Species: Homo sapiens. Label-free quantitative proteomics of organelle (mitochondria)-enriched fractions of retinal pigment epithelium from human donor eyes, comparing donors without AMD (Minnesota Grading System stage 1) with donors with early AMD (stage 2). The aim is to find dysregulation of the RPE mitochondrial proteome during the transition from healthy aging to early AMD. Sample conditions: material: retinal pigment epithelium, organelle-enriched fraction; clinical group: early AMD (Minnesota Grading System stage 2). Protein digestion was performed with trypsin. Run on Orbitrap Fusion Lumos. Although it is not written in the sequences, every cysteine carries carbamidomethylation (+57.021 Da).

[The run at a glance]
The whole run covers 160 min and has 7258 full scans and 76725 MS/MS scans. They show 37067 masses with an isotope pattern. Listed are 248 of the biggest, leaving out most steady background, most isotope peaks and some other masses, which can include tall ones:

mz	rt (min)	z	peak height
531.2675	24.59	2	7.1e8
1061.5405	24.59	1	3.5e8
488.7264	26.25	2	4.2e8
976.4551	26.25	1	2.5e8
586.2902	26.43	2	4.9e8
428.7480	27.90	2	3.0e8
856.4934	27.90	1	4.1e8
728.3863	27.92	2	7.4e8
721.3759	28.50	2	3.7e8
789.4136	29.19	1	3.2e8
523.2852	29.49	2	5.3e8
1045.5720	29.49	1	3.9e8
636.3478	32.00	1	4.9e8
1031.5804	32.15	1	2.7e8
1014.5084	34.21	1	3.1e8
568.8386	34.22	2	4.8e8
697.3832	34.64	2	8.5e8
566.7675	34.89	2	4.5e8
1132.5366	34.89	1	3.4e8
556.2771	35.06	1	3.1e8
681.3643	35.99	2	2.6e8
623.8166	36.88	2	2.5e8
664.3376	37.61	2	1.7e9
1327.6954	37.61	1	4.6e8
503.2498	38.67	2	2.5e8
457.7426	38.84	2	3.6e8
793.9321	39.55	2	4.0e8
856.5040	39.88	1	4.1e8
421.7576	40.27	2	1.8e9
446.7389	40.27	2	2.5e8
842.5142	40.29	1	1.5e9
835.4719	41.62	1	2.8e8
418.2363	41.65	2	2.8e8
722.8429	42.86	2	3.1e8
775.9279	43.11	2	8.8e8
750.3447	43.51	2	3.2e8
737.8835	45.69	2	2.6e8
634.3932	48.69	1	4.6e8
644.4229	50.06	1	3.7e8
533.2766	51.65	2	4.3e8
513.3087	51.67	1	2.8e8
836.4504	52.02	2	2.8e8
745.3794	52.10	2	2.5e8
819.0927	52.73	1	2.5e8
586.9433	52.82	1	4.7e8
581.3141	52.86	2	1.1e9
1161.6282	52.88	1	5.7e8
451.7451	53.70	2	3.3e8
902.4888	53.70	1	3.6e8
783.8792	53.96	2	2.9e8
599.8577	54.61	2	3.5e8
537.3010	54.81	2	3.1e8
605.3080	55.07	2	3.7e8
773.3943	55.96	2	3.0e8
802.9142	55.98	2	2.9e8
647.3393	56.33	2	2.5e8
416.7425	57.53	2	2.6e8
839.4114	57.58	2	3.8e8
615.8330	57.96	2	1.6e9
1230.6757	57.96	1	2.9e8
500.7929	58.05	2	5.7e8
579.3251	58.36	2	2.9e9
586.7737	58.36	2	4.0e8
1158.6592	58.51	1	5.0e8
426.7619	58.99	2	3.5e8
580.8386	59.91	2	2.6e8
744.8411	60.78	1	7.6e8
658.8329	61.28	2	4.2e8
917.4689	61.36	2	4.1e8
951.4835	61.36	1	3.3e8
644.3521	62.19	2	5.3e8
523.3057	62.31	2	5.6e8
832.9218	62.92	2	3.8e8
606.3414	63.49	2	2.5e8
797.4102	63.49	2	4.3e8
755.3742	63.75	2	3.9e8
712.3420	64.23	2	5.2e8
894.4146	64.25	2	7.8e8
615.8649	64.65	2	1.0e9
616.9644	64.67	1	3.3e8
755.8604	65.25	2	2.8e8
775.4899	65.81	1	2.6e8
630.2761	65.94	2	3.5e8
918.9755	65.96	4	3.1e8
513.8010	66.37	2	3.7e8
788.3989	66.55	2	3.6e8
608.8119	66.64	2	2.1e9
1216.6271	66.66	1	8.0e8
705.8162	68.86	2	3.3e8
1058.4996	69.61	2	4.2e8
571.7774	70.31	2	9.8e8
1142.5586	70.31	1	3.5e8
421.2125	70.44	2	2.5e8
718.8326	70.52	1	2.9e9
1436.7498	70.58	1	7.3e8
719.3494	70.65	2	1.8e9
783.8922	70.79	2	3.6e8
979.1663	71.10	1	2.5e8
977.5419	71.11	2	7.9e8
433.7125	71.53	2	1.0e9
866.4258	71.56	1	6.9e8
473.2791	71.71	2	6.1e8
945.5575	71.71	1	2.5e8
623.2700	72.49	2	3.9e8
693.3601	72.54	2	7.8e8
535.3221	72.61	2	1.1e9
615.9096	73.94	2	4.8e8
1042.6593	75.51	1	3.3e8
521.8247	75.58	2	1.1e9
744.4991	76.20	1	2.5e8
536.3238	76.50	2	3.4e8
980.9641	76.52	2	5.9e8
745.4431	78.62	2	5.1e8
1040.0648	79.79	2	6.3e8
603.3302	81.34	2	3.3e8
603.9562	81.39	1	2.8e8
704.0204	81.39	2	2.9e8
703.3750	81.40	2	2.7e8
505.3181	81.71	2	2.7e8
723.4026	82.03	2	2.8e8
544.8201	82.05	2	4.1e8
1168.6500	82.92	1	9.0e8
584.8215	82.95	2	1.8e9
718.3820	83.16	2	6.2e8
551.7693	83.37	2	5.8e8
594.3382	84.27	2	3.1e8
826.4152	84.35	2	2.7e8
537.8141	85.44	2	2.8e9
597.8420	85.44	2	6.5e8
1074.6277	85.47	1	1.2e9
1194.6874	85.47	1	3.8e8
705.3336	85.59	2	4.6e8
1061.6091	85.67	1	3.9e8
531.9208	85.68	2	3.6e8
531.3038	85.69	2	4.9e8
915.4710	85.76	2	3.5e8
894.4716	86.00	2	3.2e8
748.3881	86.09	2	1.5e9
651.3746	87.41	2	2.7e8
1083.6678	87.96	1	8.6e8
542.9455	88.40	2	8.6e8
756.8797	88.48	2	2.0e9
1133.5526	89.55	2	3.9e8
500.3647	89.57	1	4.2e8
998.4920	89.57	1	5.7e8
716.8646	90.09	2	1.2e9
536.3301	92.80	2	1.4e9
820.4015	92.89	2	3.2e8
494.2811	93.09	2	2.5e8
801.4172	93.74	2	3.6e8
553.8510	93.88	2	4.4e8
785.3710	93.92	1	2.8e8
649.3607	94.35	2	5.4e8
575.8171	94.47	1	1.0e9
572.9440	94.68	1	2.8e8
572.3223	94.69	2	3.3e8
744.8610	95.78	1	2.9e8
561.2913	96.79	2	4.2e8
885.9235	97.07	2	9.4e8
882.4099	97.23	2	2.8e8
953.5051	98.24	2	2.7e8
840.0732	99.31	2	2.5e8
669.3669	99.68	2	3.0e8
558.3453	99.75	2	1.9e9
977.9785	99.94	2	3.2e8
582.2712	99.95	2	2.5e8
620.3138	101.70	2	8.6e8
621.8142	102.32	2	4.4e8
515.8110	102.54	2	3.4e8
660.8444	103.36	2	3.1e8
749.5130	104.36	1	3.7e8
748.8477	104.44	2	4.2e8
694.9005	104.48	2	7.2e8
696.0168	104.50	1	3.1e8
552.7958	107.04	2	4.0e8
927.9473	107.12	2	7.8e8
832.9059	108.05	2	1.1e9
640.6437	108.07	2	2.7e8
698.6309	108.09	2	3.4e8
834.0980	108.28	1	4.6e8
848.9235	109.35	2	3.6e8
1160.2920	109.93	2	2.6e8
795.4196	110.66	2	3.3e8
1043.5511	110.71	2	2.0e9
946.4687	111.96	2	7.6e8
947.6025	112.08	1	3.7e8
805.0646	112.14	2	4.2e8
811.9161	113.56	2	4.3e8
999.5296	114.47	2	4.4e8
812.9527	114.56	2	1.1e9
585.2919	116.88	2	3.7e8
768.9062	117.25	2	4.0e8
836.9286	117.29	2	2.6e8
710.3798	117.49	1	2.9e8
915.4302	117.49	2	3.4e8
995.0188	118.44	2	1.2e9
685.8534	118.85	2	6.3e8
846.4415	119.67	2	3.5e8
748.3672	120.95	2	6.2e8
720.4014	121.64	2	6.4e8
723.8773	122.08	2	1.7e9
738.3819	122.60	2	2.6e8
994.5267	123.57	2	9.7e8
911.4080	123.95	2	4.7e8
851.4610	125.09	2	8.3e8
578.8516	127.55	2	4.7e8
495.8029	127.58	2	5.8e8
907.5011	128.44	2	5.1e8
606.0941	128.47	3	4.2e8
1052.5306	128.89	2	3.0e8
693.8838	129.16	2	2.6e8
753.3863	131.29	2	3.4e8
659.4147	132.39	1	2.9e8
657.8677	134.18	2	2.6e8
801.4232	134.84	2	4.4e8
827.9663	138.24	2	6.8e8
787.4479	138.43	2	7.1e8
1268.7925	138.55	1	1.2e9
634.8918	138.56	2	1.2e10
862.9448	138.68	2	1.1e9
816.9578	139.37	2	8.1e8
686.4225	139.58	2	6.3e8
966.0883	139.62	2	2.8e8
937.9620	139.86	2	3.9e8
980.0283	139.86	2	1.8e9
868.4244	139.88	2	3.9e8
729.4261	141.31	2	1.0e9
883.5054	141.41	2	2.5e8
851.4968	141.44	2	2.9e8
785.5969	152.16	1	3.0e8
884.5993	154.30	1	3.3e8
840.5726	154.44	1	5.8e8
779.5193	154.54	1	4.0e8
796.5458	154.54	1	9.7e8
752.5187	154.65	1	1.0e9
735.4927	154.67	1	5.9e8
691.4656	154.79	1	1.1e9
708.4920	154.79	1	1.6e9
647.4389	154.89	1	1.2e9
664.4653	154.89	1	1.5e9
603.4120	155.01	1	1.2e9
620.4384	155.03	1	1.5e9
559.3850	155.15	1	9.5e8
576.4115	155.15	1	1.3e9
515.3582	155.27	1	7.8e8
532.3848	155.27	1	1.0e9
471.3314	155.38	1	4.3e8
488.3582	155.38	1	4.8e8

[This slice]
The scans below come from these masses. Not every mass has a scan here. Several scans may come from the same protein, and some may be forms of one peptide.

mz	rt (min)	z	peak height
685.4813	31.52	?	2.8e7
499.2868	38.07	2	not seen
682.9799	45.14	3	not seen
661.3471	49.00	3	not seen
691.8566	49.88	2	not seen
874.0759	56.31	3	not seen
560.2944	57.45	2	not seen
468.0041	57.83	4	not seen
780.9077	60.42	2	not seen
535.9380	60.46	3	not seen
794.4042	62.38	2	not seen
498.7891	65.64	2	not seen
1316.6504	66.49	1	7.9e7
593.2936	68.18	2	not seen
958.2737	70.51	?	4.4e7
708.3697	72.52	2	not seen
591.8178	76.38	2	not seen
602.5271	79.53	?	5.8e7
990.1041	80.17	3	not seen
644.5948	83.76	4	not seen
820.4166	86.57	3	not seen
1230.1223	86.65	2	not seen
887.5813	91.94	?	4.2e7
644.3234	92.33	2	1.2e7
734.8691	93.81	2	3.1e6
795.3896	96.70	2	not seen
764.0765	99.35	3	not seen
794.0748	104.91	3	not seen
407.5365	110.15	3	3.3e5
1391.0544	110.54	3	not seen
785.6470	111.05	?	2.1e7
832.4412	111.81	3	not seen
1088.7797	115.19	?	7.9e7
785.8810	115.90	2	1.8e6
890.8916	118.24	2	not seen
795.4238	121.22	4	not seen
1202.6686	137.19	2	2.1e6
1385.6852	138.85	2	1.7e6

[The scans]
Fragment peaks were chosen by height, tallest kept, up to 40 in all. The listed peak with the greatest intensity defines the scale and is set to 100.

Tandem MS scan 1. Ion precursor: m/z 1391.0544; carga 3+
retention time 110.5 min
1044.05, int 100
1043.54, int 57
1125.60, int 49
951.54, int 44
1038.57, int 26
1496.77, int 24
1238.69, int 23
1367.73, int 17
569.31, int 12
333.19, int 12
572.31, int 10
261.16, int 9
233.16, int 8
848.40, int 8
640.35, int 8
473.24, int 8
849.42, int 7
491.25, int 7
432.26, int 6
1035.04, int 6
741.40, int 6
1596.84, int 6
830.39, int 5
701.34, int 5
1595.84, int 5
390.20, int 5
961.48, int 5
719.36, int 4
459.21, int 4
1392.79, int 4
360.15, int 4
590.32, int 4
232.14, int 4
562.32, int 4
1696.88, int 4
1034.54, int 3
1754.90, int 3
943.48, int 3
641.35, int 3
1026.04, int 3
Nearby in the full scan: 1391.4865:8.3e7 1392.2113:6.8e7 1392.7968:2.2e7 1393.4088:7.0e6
Match: unidentified

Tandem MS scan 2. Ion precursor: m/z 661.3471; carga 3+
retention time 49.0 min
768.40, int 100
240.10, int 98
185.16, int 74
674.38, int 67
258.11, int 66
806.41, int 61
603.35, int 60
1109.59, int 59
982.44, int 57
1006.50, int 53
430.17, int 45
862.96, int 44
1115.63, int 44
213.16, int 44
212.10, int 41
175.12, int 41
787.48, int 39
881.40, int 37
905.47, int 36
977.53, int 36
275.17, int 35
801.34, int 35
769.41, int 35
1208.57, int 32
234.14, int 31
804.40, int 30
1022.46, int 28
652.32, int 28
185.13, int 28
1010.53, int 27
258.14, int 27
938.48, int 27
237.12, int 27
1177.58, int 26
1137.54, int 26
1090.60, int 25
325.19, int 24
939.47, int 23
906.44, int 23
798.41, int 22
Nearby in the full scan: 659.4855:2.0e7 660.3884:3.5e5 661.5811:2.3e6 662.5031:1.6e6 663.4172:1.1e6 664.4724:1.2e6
Match: EQLSSANHSLQLASQIQK [90%]
Protein: Protein CASP (CUX1, Q13948)
Peak annotations: b(2)-H2O 240.10, y(6) 674.38, b(2) 258.11, y(15)++ 806.41, y(5) 603.35, y(16)++ 862.96, y(10) 1115.63, y(7) 787.48, y(2) 275.17, y(2)-NH3 258.14

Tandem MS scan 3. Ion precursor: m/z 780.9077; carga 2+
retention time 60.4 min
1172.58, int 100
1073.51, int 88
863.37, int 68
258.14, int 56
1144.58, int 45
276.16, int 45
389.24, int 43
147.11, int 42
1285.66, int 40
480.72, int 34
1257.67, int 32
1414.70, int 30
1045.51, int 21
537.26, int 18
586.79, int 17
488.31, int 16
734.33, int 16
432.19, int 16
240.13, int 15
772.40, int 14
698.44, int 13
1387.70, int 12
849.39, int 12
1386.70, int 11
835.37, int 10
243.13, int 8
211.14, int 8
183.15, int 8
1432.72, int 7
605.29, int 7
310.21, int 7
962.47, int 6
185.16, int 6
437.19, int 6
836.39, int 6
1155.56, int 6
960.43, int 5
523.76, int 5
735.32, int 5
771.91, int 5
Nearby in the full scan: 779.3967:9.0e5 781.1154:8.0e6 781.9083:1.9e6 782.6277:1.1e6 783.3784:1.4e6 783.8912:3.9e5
Match: RYGPMEEPLVIEK [99%]
Protein: Phospholipid hydroperoxide glutathione peroxidase GPX4 (GPX4, P36969)
Peak annotations: b(10) 1172.58, b(9) 1073.51, b(7) 863.37, y(2)-H2O 258.14, a(10) 1144.58, y(2) 276.16, y(3) 389.24, y(1) 147.11, b(11) 1285.66, b(8)++ 480.72, a(11) 1257.67, b(12) 1414.70, a(9) 1045.51, b(9)++ 537.26, b(10)++ 586.79, y(4) 488.31, b(6) 734.33, b(7)++ 432.19, precursor-NH3++ 772.40, y(6) 698.44, y(12)-H2O isotope 1387.70, y(12)-H2O 1386.70, a(7) 835.37, IE internal 243.13, PL internal 211.14, PL-CO internal 183.15, b(5) 605.29, PLV internal 310.21, b(10)-NH3 1155.56, b(8) 960.43, precursor-H2O++ 771.91

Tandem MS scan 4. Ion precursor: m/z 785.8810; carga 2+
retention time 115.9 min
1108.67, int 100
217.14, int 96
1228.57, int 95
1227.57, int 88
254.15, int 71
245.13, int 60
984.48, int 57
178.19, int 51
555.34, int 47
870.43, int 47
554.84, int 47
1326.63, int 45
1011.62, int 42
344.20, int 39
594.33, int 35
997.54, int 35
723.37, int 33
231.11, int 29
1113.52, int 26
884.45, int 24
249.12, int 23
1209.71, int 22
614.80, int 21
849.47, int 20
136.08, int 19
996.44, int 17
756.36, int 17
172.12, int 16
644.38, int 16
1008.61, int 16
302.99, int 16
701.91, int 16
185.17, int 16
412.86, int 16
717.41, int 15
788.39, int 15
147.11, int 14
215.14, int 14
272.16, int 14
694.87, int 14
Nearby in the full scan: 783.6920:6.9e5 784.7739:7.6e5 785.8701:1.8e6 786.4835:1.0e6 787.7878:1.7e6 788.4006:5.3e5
Match: MLVNENFEE(me)YLR [65%]; or MLVNENFEEYLR(me) [20%]
Protein: Retinol-binding protein 1 (RBP1, P09455)
Peak annotations for the leading candidate: a(2) 217.14, y(9) isotope 1228.57, y(9) 1227.57, b(2) 245.13, y(7) 984.48, y(6) 870.43, y(10) 1326.63, b(3) 344.20, y(4) 594.33, y(5) 723.37, y(8) 1113.52, imm. Y 136.08

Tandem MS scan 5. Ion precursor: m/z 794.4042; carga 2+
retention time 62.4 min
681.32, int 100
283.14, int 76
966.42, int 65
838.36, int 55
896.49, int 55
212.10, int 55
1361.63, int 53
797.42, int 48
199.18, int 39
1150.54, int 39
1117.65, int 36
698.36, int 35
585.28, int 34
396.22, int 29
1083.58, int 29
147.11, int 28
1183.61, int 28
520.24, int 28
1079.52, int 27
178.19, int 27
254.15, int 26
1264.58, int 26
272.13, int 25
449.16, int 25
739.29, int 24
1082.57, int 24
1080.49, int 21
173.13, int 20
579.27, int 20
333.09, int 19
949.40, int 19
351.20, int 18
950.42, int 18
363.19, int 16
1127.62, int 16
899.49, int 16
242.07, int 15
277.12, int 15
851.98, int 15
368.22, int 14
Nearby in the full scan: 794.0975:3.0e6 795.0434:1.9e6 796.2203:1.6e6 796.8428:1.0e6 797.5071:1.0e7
Match: LIPNAIQVCTDSEK [99%]
Protein: Protein Aster-B (GRAMD1B, Q3KR37)
Peak annotations: y(12)++ 681.32, PNA internal 283.14, y(8) 966.42, y(7) 838.36, y(12) 1361.63, a(2) 199.18, y(10) 1150.54, IPNA internal 396.22, y(1) 147.11, y(11) 1264.58, y(6) 739.29, y(8)-NH3 949.40
Likely also present: DCGATWVVLGHSER (2+), giving b(3) 333.09, y(6) 698.36, y(7) 797.42, y(8) 896.49, y(9) 1082.57

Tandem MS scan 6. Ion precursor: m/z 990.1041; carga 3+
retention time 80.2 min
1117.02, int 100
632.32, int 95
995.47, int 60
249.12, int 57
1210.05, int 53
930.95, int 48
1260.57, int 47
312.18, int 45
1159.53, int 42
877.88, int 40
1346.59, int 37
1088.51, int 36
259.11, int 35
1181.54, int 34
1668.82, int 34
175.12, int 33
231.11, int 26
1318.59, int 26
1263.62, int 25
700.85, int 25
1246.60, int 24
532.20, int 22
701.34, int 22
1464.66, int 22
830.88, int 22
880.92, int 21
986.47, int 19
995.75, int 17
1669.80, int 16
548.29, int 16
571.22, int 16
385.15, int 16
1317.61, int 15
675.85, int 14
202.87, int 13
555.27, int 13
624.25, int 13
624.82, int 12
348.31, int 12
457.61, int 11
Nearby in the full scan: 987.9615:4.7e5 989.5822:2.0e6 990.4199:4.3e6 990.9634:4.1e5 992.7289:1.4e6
Match: EFGDTGEGWETVEMHPAYTEEELRR [99%]
Protein: Nucleobindin-1 (NUCB1, Q02818)
Peak annotations: y(18)++ 1117.02, y(10)++ 632.32, y(16)++ 995.47, a(2) 249.12, y(20)++ 1210.05, y(15)++ 930.95, y(21)++ 1260.57, y(23)++ 1346.59, y(17)++ 1088.51, b(2)-H2O 259.11, y(19)++ 1181.54, y(1) 175.12, y(10) 1263.62, y(11)++ 700.85, y(10)-NH3 1246.60, b(5)-H2O 532.20, y(13)++ 830.88, y(16)-H2O++ 986.47

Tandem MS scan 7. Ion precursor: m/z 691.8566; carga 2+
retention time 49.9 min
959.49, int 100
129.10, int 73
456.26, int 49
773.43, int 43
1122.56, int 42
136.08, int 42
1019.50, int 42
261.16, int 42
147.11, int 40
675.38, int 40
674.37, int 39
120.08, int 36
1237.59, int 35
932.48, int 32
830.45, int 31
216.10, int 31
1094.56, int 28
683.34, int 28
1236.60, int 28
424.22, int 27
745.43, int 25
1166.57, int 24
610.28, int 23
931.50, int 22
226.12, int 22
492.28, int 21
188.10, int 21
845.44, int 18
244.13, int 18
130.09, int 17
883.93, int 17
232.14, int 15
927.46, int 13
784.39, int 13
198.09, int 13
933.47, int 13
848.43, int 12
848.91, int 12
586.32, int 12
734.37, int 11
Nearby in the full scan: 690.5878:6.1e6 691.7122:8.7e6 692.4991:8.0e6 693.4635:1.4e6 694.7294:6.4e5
Match: RALDFAVGEYNK [99%]
Protein: Cystatin-C (CST3, P01034)
Peak annotations: b(9) 959.49, y(1)-H2O 129.10, b(4) 456.26, b(7) 773.43, b(10) 1122.56, imm. Y 136.08, y(2) 261.16, y(1) 147.11, b(6) 674.37, imm. F 120.08, b(8) 830.45, a(10) 1094.56, precursor-NH3++ 683.34, b(11) 1236.60, y(3) 424.22, a(7) 745.43, y(5) 610.28, a(9) 931.50, y(2)-NH3 244.13, y(1)-NH3 130.09, y(8) 927.46

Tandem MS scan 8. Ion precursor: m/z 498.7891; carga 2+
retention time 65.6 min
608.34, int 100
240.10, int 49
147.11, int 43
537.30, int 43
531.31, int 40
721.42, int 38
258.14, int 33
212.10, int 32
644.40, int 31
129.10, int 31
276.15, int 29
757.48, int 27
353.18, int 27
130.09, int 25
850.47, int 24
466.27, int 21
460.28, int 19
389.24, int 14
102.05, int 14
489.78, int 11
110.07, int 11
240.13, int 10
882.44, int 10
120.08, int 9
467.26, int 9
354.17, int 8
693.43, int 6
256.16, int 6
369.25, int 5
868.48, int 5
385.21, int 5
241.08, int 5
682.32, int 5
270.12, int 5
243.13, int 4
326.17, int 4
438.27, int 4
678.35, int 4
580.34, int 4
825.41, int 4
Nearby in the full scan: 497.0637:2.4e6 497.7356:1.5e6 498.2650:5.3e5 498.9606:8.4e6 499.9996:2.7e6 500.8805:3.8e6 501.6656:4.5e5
Match: SLAAPPALEK [90%]
Protein: Pleckstrin homology domain-containing family A member 2 (PLEKHA2, Q9HB19)
Peak annotations: b(7) 608.34, y(1) 147.11, b(6) 537.30, b(8) 721.42, y(2)-H2O 258.14, y(1)-H2O 129.10, y(2) 276.15, y(1)-NH3 130.09, b(9) 850.47, y(4) 460.28, y(3) 389.24, imm. E 102.05, precursor-H2O++ 489.78, AAP internal 240.13, a(8) 693.43, LAA internal 256.16, LE internal 243.13, a(7) 580.34

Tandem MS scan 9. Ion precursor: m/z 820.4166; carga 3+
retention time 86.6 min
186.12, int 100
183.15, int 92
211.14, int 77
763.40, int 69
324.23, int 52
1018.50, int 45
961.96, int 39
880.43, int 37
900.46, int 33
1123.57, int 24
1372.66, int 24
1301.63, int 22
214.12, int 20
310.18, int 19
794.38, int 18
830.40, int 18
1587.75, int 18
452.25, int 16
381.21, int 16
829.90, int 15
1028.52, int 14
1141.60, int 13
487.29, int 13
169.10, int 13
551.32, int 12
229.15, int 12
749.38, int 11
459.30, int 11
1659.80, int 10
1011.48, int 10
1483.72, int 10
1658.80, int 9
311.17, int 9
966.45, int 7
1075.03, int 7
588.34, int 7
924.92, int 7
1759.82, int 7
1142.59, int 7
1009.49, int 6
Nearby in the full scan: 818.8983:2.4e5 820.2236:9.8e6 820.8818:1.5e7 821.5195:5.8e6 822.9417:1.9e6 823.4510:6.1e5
Match: NVPILYTASQACLQHPDVAAYK [99%]
Protein: Catenin alpha-1 (CTNNA1, P35221)
Peak annotations: a(2) 186.12, PI-CO internal 183.15, PI internal 211.14, y(7) 763.40, PIL internal 324.23, y(18)++ 1018.50, y(17)++ 961.96, y(16)++ 880.43, y(8) 900.46, y(20)++ 1123.57, y(12) 1372.66, y(11) 1301.63, b(2) 214.12, y(2) 310.18, y(14)++ 794.38, y(15)++ isotope 830.40, y(14) 1587.75, y(4) 452.25, y(3) 381.21, y(15)++ 829.90, y(9) 1028.52, y(10) 1141.60, PILY internal 487.29, y(5) 551.32, y(20)+++ 749.38, y(15) isotope 1659.80, y(9)-NH3 1011.48, y(15) 1658.80, b(3) 311.17, y(19)++ 1075.03, PILYT internal 588.34, y(18)-H2O++ 1009.49

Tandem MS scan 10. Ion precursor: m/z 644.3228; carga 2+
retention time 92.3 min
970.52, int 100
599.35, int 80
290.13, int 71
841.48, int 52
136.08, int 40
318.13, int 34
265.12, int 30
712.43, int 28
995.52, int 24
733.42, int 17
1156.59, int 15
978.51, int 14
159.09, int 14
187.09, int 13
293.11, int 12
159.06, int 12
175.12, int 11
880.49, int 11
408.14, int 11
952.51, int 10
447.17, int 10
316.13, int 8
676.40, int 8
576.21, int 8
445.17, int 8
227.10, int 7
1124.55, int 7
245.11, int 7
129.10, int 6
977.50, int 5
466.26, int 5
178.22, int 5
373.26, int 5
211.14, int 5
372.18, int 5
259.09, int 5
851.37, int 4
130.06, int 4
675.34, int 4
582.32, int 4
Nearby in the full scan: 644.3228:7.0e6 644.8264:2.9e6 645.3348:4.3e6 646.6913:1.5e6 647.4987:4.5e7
Match: MWEELPEVVR [99%]
Protein: D-beta-hydroxybutyrate dehydrogenase, mitochondrial (BDH1, Q02338)
Peak annotations: y(8) 970.52, y(5) 599.35, a(2) 290.13, y(7) 841.48, b(2) 318.13, y(6) 712.43, y(9) 1156.59, imm. W 159.09, y(1) 175.12, y(8)-H2O 952.51, b(3) 447.17, WE internal 316.13, b(4) 576.21, WEE internal 445.17, PE internal 227.10, y(3) 373.26, LP internal 211.14, EEL internal 372.18, EE internal 259.09, y(5)-NH3 582.32
Likely also present: YEDFGPLFTAK (2+), giving b(2) 293.11, b(3) 408.14, y(4) 466.26, y(6) 676.40, y(7) 733.42, y(8) 880.49, y(9) 995.52, y(10) 1124.55

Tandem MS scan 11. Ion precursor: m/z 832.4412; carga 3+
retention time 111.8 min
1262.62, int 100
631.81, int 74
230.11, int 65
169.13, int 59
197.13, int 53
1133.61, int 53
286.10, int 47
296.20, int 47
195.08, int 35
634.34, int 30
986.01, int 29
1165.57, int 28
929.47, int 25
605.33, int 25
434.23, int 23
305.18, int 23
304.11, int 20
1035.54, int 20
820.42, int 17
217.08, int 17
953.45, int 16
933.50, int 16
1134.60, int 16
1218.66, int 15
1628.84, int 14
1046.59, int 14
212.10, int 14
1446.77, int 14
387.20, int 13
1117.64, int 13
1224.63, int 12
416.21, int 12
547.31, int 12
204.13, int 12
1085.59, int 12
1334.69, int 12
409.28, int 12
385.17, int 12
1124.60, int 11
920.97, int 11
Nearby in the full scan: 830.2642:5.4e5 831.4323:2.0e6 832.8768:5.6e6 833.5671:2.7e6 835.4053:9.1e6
Match: TQPVVLGTASADHTALLWSIETGK [99%]
Protein: WD repeat-containing protein 37 (WDR37, Q9Y2I8)
Peak annotations: b(2) 230.11, PV-CO internal 169.13, PV internal 197.13, y(22)++ 1133.61, PVV internal 296.20, y(6) 634.34, y(19)++ 986.01, y(18)++ 929.47, y(4) 434.23, y(3) 305.18, y(20)++ 1035.54, y(7) 820.42, y(8) 933.50, y(11) 1218.66, y(15) 1628.84, y(9) 1046.59, b(2)-H2O 212.10, y(10) 1117.64, y(4)-H2O 416.21, y(5) 547.31, y(2) 204.13, PVVL internal 409.28, y(22)-H2O++ 1124.60, y(18)-NH3++ 920.97

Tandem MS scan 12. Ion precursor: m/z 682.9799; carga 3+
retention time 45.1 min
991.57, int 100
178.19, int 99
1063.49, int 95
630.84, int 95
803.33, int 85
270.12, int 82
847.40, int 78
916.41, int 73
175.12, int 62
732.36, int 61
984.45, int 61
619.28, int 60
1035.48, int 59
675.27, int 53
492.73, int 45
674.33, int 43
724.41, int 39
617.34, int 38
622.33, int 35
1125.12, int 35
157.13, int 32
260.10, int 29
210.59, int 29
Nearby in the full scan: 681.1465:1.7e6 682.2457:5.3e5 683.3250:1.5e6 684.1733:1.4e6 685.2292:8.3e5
Match: REEMEQLFHDDQGGVTR [99%]
Protein: Thyroid receptor-interacting protein 11 (TRIP11, Q15643)
Peak annotations: b(8) 1063.49, b(6) 803.33, y(8) 847.40, b(7) 916.41, y(1) 175.12, y(7) 732.36, y(9) 984.45, a(8) 1035.48, b(5) 675.27, y(9)++ 492.73, y(6) 617.34

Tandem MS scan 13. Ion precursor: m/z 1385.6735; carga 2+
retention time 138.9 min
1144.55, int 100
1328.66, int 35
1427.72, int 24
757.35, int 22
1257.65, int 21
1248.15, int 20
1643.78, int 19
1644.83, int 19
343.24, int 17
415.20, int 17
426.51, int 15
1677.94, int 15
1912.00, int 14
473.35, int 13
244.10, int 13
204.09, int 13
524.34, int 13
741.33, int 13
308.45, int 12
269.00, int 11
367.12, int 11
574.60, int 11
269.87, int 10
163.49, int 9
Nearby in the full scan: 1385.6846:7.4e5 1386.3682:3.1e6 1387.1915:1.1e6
Match: WVEENVPSSVTDVALPALLDSDEER [90%]
Protein: Transmembrane protein 87A (TMEM87A, Q8NBN3)
Peak annotations: y(10) 1144.55, y(12) 1328.66, y(13) 1427.72, b(6) 757.35, y(11) 1257.65, y(15) 1643.78, b(3) 415.20

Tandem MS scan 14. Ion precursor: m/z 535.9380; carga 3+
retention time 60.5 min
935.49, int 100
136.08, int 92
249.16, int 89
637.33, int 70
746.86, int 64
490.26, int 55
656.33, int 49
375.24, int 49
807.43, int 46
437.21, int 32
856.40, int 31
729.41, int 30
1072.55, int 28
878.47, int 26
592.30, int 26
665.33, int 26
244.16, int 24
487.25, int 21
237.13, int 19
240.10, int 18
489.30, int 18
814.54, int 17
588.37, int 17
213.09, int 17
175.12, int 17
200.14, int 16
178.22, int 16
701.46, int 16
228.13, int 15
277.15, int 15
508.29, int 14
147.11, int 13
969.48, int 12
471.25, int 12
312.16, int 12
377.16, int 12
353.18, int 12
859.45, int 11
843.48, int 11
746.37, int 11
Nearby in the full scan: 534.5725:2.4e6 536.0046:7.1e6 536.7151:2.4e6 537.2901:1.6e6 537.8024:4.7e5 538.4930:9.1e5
Match: LYQ(deam)QHGAGLFDVTR [60%]; or LYQQ(deam)HGAGLFDVTR [40%]
Protein: Tripeptidyl-peptidase 1 (TPP1, O14773)
Peak annotations for the leading candidate: y(9) 935.49, imm. Y 136.08, a(2) 249.16, y(5) 637.33, y(13)++ 746.86, y(4) 490.26, y(12)-H2O++ 656.33, y(3) 375.24, y(7) 807.43, b(8) 856.40, y(10) 1072.55, y(8) 878.47, y(11)-NH3++ 592.30, y(12)++ 665.33, y(1) 175.12, b(2) 277.15, b(9) 969.48

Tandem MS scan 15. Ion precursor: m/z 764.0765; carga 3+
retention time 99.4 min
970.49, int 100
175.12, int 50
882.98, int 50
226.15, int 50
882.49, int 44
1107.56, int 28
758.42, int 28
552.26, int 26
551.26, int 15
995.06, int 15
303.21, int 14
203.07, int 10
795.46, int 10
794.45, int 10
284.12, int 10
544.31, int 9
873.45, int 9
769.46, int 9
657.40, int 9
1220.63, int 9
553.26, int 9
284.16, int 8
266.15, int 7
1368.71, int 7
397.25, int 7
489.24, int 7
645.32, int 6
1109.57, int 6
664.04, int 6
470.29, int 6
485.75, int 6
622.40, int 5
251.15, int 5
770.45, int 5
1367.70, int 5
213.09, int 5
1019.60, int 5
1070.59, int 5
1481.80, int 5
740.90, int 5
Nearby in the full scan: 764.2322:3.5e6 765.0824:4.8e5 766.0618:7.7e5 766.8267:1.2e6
Match: DSVPKPSVLFLHPDLGVGGAER [99%]
Protein: Alpha-1,3/1,6-mannosyltransferase ALG2 (ALG2, Q9H553)
Peak annotations: y(10) 970.49, y(1) 175.12, PK internal 226.15, y(11) 1107.56, y(8) 758.42, y(19)++ 995.06, b(2) 203.07, b(3)-H2O 284.12, PSVLF internal 544.31, y(9) 873.45, y(12) 1220.63, SVP internal 284.16, SVP-H2O internal 266.15, y(13) isotope 1368.71, PSVL internal 397.25, y(5) 489.24, y(7) 645.32, y(10)++ 485.75, PKPSVL internal 622.40, LH internal 251.15, y(13) 1367.70, PD internal 213.09, b(10) 1070.59, y(14)++ 740.90

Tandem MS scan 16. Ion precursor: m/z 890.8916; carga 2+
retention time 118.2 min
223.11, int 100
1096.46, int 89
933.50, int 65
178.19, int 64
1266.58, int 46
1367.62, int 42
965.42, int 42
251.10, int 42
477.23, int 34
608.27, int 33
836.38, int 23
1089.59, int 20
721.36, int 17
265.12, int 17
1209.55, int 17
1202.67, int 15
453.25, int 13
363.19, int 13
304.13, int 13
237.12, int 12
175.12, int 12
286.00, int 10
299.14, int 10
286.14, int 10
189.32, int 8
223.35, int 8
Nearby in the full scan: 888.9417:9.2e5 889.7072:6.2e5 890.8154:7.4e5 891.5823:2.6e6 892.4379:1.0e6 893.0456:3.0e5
Match: SYYTGIMEDIMNSEK [99%]
Protein: Protein FAM91A1 (FAM91A1, Q658Y4)
Peak annotations: a(2) 223.11, y(9) 1096.46, y(11) 1266.58, y(12) 1367.62, y(8) 965.42, b(2) 251.10, y(4) 477.23, y(5) 608.27, y(7) 836.38, y(6) 721.36, YT internal 265.12, y(10) 1209.55, y(3) 363.19, YT-CO internal 237.12

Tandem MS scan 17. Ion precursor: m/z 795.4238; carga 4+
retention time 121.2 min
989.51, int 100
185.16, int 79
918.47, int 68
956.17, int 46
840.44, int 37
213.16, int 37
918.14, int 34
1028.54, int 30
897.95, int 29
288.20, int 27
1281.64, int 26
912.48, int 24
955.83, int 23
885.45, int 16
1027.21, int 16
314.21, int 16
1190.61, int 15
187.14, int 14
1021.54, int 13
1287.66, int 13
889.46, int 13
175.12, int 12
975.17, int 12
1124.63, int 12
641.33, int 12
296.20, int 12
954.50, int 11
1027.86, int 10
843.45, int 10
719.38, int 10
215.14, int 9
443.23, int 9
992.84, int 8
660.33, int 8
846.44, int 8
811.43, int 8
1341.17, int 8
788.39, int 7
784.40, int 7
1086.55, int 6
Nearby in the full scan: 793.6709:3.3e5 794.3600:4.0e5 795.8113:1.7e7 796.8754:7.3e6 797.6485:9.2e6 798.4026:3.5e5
Match: VLTLSERPLDFLDLERPPTTPQNEEIR [99%]
Protein: Mitochondrial fission factor (MFF, Q9GZY8)
Peak annotations: y(25)+++ 989.51, a(2) 185.16, y(23)+++ isotope 918.47, y(24)+++ isotope 956.17, y(14)++ 840.44, b(2) 213.16, y(23)+++ 918.14, y(15)++ 897.95, y(2) 288.20, y(11) 1281.64, y(24)+++ 955.83, y(7) 885.45, y(26)+++ 1027.21, b(3) 314.21, y(20)++ 1190.61, LT-CO internal 187.14, y(1) 175.12, b(10) 1124.63, y(11)++ 641.33, b(3)-H2O 296.20, y(16)++ 954.50, y(12)++ 719.38, LT internal 215.14, y(7)++ 443.23, y(5) 660.33, y(6) 788.39

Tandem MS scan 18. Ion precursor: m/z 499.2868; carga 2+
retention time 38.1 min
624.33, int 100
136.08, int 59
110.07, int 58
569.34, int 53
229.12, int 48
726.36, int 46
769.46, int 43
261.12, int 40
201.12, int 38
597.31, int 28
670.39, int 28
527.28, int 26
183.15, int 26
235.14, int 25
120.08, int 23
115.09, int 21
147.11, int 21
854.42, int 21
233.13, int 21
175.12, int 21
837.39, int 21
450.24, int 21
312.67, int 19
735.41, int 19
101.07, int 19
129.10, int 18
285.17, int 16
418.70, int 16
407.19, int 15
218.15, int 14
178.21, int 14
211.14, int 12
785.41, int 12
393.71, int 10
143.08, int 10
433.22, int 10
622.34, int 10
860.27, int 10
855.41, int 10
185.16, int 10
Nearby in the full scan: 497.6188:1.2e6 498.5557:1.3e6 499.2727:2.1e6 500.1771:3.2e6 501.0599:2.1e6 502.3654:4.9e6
Match: VEVTPTVPR [99%]
Protein: Hyccin 2 (HYCC2, Q8IXS8)
Peak annotations: y(5) 569.34, b(2) 229.12, y(7) 769.46, a(2) 201.12, y(6) 670.39, y(1) 175.12, y(5)++ 285.17

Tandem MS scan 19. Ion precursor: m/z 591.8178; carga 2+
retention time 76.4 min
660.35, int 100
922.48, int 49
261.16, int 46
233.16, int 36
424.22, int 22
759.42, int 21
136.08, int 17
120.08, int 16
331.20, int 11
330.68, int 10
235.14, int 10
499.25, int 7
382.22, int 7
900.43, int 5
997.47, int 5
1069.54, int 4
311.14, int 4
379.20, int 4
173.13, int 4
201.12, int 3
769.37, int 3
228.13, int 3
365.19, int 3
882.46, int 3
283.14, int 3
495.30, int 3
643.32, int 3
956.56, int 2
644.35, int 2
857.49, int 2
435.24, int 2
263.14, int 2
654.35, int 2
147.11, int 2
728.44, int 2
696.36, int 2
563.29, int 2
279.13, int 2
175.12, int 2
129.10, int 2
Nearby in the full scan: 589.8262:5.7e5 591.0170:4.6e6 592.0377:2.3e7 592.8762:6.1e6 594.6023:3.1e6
Match: IKM(ox)NGKAYNK [50%]
Protein: Glutamine and serine-rich protein 1 (QSER1, Q2KHR3), if the peptide is right
Peak annotations: b(8) 922.48, y(2) 261.16, y(3) 424.22, b(7) 759.42, imm. Y 136.08, y(9) 1069.54, y(1) 147.11, y(1)-H2O 129.10

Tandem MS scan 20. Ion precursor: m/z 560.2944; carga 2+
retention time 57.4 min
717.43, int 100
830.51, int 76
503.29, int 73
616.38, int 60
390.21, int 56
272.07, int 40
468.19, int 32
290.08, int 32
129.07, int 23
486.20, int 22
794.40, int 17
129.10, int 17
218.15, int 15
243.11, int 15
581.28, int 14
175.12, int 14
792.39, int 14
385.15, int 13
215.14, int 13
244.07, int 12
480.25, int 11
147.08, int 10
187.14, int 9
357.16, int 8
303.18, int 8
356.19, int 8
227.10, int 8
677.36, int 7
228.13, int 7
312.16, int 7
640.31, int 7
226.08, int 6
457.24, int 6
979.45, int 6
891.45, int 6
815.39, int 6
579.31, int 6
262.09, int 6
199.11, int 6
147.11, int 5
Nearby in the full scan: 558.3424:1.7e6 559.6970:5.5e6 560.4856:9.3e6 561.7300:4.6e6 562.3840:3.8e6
Match: ECLTLLSQR [99%]
Protein: Metaxin-1 (MTX1, Q13505)
Peak annotations: y(6) 717.43, y(7) 830.51, y(4) 503.29, y(5) 616.38, y(3) 390.21, b(2)-H2O 272.07, b(2) 290.08, b(4)-H2O 486.20, y(1) 175.12, b(3)-H2O 385.15, LT internal 215.14, LT-CO internal 187.14, y(2) 303.18, a(2) 262.09
Likely also present: GVAVDYLPER (2+), giving b(3) 228.13, y(5) 677.36, y(6) 792.39, y(7) 891.45

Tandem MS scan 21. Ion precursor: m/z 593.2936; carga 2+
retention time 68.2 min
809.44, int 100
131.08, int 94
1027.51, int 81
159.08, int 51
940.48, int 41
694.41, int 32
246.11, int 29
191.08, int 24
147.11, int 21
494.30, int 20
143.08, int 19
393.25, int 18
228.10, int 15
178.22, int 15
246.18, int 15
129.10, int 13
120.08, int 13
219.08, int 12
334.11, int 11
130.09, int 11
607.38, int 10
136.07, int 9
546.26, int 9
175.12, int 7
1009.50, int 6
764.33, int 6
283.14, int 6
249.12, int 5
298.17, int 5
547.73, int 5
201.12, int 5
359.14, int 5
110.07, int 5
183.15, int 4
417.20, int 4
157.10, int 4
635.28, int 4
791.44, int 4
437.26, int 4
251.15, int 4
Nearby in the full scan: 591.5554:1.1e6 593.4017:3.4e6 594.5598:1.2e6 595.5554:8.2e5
Match: SASMDSLTFVK [99%]
Protein: Carnitine O-acetyltransferase (CRAT, P43155)
Peak annotations: y(7) 809.44, a(2) 131.08, y(9) 1027.51, b(2) 159.08, y(8) 940.48, y(6) 694.41, b(3) 246.11, SM-CO internal 191.08, y(1) 147.11, y(4) 494.30, y(3) 393.25, b(3)-H2O 228.10, y(2) 246.18, y(1)-H2O 129.10, imm. F 120.08, SM internal 219.08, SMD internal 334.11, y(1)-NH3 130.09, y(5) 607.38, y(9)-H2O 1009.50, TF internal 249.12, SL internal 201.12, b(4)-H2O 359.14, DSLT internal 417.20, y(7)-H2O 791.44

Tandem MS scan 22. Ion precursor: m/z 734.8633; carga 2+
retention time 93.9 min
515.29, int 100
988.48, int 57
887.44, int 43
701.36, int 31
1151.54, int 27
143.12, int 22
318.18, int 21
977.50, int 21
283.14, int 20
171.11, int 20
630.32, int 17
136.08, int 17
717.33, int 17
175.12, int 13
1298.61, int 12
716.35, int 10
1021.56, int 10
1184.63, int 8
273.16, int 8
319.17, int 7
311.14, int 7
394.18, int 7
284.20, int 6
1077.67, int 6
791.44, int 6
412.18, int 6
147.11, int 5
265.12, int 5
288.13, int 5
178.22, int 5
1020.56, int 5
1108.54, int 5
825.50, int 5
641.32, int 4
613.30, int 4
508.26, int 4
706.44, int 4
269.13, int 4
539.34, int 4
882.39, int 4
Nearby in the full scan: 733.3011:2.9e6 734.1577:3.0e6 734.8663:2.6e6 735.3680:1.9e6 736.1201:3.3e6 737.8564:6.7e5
Match: AVFYTWADPVGSR [99%]
Protein: Intermembrane lipid transfer protein VPS13A (VPS13A, Q96RL7)
Peak annotations: y(5) 515.29, y(9) 988.48, y(8) 887.44, y(7) 701.36, y(10) 1151.54, a(2) 143.12, b(3) 318.18, FY-CO internal 283.14, b(2) 171.11, y(6) 630.32, imm. Y 136.08, y(1) 175.12, y(11) 1298.61, y(3) 319.17, FY internal 311.14, FYT-H2O internal 394.18, FYT internal 412.18, TW internal 288.13, y(6)-NH3 613.30

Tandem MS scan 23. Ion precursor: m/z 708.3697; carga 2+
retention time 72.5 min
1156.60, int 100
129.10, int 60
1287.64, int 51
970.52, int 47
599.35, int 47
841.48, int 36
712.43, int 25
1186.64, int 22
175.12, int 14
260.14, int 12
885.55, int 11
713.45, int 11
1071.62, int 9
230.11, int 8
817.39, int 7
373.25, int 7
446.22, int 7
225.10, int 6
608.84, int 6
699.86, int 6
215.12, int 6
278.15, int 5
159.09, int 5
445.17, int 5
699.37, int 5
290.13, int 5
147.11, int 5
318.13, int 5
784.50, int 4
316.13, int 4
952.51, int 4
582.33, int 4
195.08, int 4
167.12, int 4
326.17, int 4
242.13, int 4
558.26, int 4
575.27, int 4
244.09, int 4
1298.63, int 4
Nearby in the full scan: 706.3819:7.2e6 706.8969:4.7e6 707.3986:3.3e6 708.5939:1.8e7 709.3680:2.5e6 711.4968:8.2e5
Against scan 10, the neutral mass is about 128.09 Da heavier. Shared peaks include that scan's y(1), y(3), y(5), y(6), y(7), y(8) and y(9). Moved by the same mass: that scan's b(2) to 446.22 (b(3) here), b(3) to 575.27 (b(4) here).
Match: KMWEELPEVVR [99%]
Protein: D-beta-hydroxybutyrate dehydrogenase, mitochondrial (BDH1, Q02338)
Peak annotations: y(9) 1156.60, y(10) 1287.64, y(8) 970.52, y(5) 599.35, y(7) 841.48, y(6) 712.43, y(1) 175.12, b(2) 260.14, b(6) 817.39, y(3) 373.25, b(3) 446.22, precursor-NH3++ 699.86, imm. W 159.09, WEE internal 445.17, precursor-H2O++ 699.37, MW-CO internal 290.13, MW internal 318.13, WE internal 316.13, y(8)-H2O 952.51, y(5)-NH3 582.33, PEV internal 326.17, b(2)-H2O 242.13, b(4) 575.27

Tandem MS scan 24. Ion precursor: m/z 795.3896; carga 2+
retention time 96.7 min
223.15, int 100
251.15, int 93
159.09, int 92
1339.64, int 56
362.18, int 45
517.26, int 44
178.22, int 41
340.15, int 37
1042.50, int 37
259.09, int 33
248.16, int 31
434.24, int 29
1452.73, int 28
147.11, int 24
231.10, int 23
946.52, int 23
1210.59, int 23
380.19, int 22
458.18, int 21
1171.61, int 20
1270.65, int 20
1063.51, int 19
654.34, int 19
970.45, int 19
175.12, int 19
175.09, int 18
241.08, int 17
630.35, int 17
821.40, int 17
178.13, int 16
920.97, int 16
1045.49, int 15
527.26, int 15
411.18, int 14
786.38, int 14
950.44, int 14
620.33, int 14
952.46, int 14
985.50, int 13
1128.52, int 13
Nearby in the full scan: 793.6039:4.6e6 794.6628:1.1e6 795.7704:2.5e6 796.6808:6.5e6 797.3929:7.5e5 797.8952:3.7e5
Match: HLEFIENSWWTK [99%]
Protein: Lysosomal cobalamin transport escort protein LMBD1 (LMBRD1, Q9NUN5)
Peak annotations: a(2) 223.15, b(2) 251.15, imm. W 159.09, y(10) 1339.64, b(3)-H2O 362.18, y(2) 248.16, y(3) 434.24, y(11) 1452.73, y(1) 147.11, y(9) 1210.59, b(3) 380.19, y(8) 1063.51, b(8) 970.45, y(6) 821.40, b(4) 527.26, precursor-H2O++ 786.38, y(7) 950.44, y(4) 620.33, b(8)-H2O 952.46

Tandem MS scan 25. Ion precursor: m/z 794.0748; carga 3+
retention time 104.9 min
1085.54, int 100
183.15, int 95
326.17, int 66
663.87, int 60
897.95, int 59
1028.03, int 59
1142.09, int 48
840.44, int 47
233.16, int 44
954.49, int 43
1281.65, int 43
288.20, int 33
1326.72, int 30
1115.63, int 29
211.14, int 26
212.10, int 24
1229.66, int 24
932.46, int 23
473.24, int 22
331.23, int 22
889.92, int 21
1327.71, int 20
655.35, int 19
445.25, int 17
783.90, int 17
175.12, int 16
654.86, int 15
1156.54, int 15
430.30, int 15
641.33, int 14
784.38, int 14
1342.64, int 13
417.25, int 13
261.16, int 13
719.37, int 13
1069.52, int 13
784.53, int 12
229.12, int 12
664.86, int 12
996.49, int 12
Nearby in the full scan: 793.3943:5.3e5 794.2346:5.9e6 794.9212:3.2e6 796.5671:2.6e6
Against scan 17, the neutral mass is about 798.46 Da lighter. Recurring here: scan 17's y(1), y(2), y(11), y(11)++, y(12)++, y(14)++, y(15)++ and y(16)++. Shifted by that mass: that scan's b(10) to 326.17 (b(3) here).
Match: PLDFLDLERPPTTPQNEEIR [99%]
Protein: Mitochondrial fission factor (MFF, Q9GZY8)
Peak annotations: y(18)++ 1085.54, a(2) 183.15, b(3) 326.17, y(15)++ 897.95, y(17)++ 1028.03, y(19)++ 1142.09, y(14)++ 840.44, FL-CO internal 233.16, y(16)++ 954.49, y(11) 1281.65, y(2) 288.20, b(2) 211.14, b(4) 473.24, a(4) 445.25, y(13)++ 783.90, y(1) 175.12, y(11)++ 641.33, y(3) 417.25, FL internal 261.16, y(12)++ 719.37, y(9)-H2O 1069.52, LD internal 229.12

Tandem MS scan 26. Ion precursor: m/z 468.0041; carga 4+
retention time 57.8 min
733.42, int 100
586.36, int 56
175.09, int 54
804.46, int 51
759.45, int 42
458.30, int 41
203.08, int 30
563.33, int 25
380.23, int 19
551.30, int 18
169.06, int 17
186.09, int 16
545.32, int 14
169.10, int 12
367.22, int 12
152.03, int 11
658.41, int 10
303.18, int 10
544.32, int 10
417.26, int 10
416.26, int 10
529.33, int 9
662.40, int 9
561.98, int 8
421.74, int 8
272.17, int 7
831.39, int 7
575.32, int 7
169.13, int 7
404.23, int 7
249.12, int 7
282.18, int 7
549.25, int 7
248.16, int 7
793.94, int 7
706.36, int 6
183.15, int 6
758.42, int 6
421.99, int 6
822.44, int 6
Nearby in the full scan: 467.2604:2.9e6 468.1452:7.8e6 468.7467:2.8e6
Match: GQPALWDKDVPVYKPR [90%]
Protein: Choline dehydrogenase, mitochondrial (CHDH, Q8NE62)
Peak annotations: y(6) 759.45, y(4) 563.33, y(6)++ 380.23, b(2)-NH3 169.06, b(2) 186.09, y(5) 662.40, y(14)+++ 561.98, y(14)++++ 421.74, y(2) 272.17, PAL internal 282.18, y(13)++ 793.94, y(12)++ 758.42, y(14)++++ isotope 421.99
Likely also present: MAFGAPLTK (2+), giving b(2) 203.08, y(2) 248.16, y(4) 458.30, y(5) 529.33, y(6) 586.36, y(7) 733.42, y(8) 804.46

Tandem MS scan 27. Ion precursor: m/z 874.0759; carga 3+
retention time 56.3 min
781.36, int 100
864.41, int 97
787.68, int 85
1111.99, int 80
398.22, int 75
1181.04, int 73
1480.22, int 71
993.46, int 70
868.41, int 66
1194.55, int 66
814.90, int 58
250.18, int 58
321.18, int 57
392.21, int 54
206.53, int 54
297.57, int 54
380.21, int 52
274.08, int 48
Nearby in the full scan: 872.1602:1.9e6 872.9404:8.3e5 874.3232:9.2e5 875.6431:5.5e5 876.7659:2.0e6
Match: FLHTLDWQEEKEAETGAENASSK [60%]
Protein: Cyclin-G-associated kinase (GAK, O14976), if the peptide is right
Peak annotations: y(15)-H2O++ 781.36, y(9) 864.41, y(20)++ 1111.99, b(3) 398.22, y(10) 993.46, precursor-NH3+++ 868.41, y(3) 321.18, y(4) 392.21, b(3)-H2O 380.21

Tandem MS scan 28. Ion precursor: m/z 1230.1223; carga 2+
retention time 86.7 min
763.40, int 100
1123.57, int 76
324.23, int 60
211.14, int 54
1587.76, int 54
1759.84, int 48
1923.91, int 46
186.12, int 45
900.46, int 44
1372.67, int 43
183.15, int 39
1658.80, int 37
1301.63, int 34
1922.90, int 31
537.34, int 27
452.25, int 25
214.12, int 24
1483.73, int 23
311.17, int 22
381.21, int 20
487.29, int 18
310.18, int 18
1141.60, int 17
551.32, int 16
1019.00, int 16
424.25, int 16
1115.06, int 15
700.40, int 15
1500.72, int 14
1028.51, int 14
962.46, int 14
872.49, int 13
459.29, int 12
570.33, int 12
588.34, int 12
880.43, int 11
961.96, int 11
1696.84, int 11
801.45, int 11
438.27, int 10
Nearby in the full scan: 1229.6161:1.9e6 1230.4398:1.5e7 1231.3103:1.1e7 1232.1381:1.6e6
Same neutral mass as scan 9, in a different charge state and at about the same time. Recurring here: scan 9's y(10), y(11), y(12), y(14), y(15), y(16)++, y(17)++ and y(20)++.
Match: NVPILYTASQACLQHPDVAAYK [99%]
Protein: Catenin alpha-1 (CTNNA1, P35221)
Peak annotations: y(7) 763.40, y(20)++ 1123.57, PIL internal 324.23, PI internal 211.14, y(14) 1587.76, y(16) 1759.84, y(17) isotope 1923.91, a(2) 186.12, y(8) 900.46, y(12) 1372.67, PI-CO internal 183.15, y(15) 1658.80, y(11) 1301.63, y(17) 1922.90, b(5) 537.34, y(4) 452.25, b(2) 214.12, b(3) 311.17, y(3) 381.21, PILY internal 487.29, y(2) 310.18, y(10) 1141.60, y(5) 551.32, b(4) 424.25, y(20)-NH3++ 1115.06, b(6) 700.40, y(13) 1500.72, y(9) 1028.51, y(17)++ isotope 962.46, b(8) 872.49, PILYT internal 588.34, y(16)++ 880.43, y(17)++ 961.96, b(15) 1696.84, b(7) 801.45

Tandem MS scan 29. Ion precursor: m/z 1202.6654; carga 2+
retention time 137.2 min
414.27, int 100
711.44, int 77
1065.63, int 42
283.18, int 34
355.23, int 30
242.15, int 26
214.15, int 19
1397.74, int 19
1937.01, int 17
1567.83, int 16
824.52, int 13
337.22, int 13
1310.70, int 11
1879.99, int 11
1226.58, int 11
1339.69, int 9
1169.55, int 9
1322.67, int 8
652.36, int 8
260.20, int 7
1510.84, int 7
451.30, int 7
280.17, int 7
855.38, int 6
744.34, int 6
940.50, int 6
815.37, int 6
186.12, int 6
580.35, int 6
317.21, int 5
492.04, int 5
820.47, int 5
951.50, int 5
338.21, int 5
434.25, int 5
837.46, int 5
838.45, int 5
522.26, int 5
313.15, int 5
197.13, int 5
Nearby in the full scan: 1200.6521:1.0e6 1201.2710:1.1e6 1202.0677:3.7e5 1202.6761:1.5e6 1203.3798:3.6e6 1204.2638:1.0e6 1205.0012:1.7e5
Match: QILLGPNTGLSGGMP(ox)GALPSLPGKI [98%]
Protein: Mitochondrial import receptor subunit TOM22 homolog (TOMM22, Q9NS69)
Peak annotations: y(4) 414.27, y(7) 711.44, y(11) 1065.63, PGK internal 283.18, b(3) 355.23, b(2) 242.15, a(2) 214.15, y(15) 1397.74, y(21) 1937.01, y(17) 1567.83, y(8) 824.52, b(3)-H2O 337.22, y(14) 1310.70, y(20) 1879.99, b(14) 1339.69, b(14)-NH3 1322.67, y(2) 260.20, y(16) 1510.84, b(4)-NH3 451.30, y(20)++ 940.50, GK internal 186.12, PSLPGK internal 580.35, y(3) 317.21, b(3)-NH3 338.21, PNT internal 313.15

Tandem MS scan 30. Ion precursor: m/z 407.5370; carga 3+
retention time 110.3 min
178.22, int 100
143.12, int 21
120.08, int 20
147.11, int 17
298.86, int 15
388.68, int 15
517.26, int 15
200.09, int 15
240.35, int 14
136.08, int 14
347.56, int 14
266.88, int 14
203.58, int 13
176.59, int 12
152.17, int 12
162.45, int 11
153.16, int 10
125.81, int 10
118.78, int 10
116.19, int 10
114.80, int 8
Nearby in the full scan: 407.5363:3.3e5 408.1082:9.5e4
Match: no peptide assigned

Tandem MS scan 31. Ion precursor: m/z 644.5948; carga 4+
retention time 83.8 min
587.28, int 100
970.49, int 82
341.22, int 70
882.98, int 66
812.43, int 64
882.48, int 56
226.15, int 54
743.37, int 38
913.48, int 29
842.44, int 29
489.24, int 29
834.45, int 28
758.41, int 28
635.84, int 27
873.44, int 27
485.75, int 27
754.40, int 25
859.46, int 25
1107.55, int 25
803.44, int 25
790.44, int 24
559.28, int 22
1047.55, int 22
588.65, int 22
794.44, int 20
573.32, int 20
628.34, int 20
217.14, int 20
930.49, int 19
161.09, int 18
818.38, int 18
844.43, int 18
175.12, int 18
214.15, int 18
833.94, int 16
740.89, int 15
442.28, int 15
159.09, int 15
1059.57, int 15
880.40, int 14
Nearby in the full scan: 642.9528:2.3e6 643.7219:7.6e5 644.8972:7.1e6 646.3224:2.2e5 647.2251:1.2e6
Compared with scan 15, the neutral mass is about 285.14 Da heavier. The peaks in common include scan 15's y(1), y(5), y(8), y(9), y(10), y(10)++, y(11) and y(14)++.
Match: ERDSVPKPSVLFLHPDLGVGGAER [90%]
Protein: Alpha-1,3/1,6-mannosyltransferase ALG2 (ALG2, Q9H553)
Peak annotations: b(5) 587.28, y(10) 970.49, y(17)++ isotope 882.98, b(7) 812.43, y(17)++ 882.48, PK internal 226.15, y(5) 489.24, y(16)++ isotope 834.45, y(8) 758.41, y(9) 873.44, y(10)++ 485.75, y(11) 1107.55, b(14)++ 803.44, y(15)++ 790.44, a(5) 559.28, y(17)+++ 588.65, b(14)-H2O++ 794.44, y(1) 175.12, y(16)++ 833.94, y(14)++ 740.89

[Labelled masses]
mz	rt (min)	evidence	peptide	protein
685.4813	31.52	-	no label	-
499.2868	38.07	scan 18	VEVTPTVPR	HYCC2
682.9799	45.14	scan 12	REEMEQLFHDDQGGVTR	TRIP11
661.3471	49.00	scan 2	EQLSSANHSLQLASQIQK	CUX1
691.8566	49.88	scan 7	RALDFAVGEYNK	CST3
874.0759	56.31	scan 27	FLHTLDWQEEKEAETGAENASSK (uncertain)	GAK, if the peptide is right
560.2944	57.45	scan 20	ECLTLLSQR	MTX1
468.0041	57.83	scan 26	GQPALWDKDVPVYKPR	CHDH
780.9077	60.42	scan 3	RYGPMEEPLVIEK	GPX4
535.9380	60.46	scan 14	LYQ(deam)QHGAGLFDVTR (site uncertain)	TPP1
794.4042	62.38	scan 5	LIPNAIQVCTDSEK	GRAMD1B
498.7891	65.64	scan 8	SLAAPPALEK	PLEKHA2
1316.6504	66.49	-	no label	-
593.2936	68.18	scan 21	SASMDSLTFVK	CRAT
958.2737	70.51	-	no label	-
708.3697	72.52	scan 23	KMWEELPEVVR	BDH1
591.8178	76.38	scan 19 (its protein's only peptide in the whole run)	IKM(ox)NGKAYNK (only a guess)	QSER1, if the peptide is right (rests on one peptide)
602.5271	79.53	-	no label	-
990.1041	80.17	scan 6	EFGDTGEGWETVEMHPAYTEEELRR	NUCB1
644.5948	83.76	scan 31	ERDSVPKPSVLFLHPDLGVGGAER	ALG2
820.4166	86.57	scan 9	NVPILYTASQACLQHPDVAAYK	CTNNA1
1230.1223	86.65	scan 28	NVPILYTASQACLQHPDVAAYK	CTNNA1
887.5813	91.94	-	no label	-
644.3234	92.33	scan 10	MWEELPEVVR	BDH1
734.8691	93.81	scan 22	AVFYTWADPVGSR	VPS13A
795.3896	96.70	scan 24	HLEFIENSWWTK	LMBRD1
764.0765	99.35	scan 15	DSVPKPSVLFLHPDLGVGGAER	ALG2
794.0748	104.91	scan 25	PLDFLDLERPPTTPQNEEIR	MFF
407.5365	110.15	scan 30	no label	-
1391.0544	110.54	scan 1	no label	-
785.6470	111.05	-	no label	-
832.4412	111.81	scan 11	TQPVVLGTASADHTALLWSIETGK	WDR37
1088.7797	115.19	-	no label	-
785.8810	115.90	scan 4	MLVNENFEE(me)YLR (site uncertain)	RBP1
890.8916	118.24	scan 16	SYYTGIMEDIMNSEK	FAM91A1
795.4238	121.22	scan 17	VLTLSERPLDFLDLERPPTTPQNEEIR	MFF
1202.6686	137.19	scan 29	QILLGPNTGLSGGMP(ox)GALPSLPGKI	TOMM22
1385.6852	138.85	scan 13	WVEENVPSSVTDVALPALLDSDEER	TMEM87A

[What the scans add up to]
- Scans 10 and 23: 2 peptides of D-beta-hydroxybutyrate dehydrogenase, mitochondrial (BDH1, Q02338). These scans cover residues 259-269 of its 343 residues.
- Scans 15 and 31: 2 peptides of Alpha-1,3/1,6-mannosyltransferase ALG2 (ALG2, Q9H553). These scans cover residues 8-31 of its 416 residues.
- Scans 17 and 25: 2 peptides of Mitochondrial fission factor (MFF, Q9GZY8). These scans cover residues 119-145 of its 342 residues.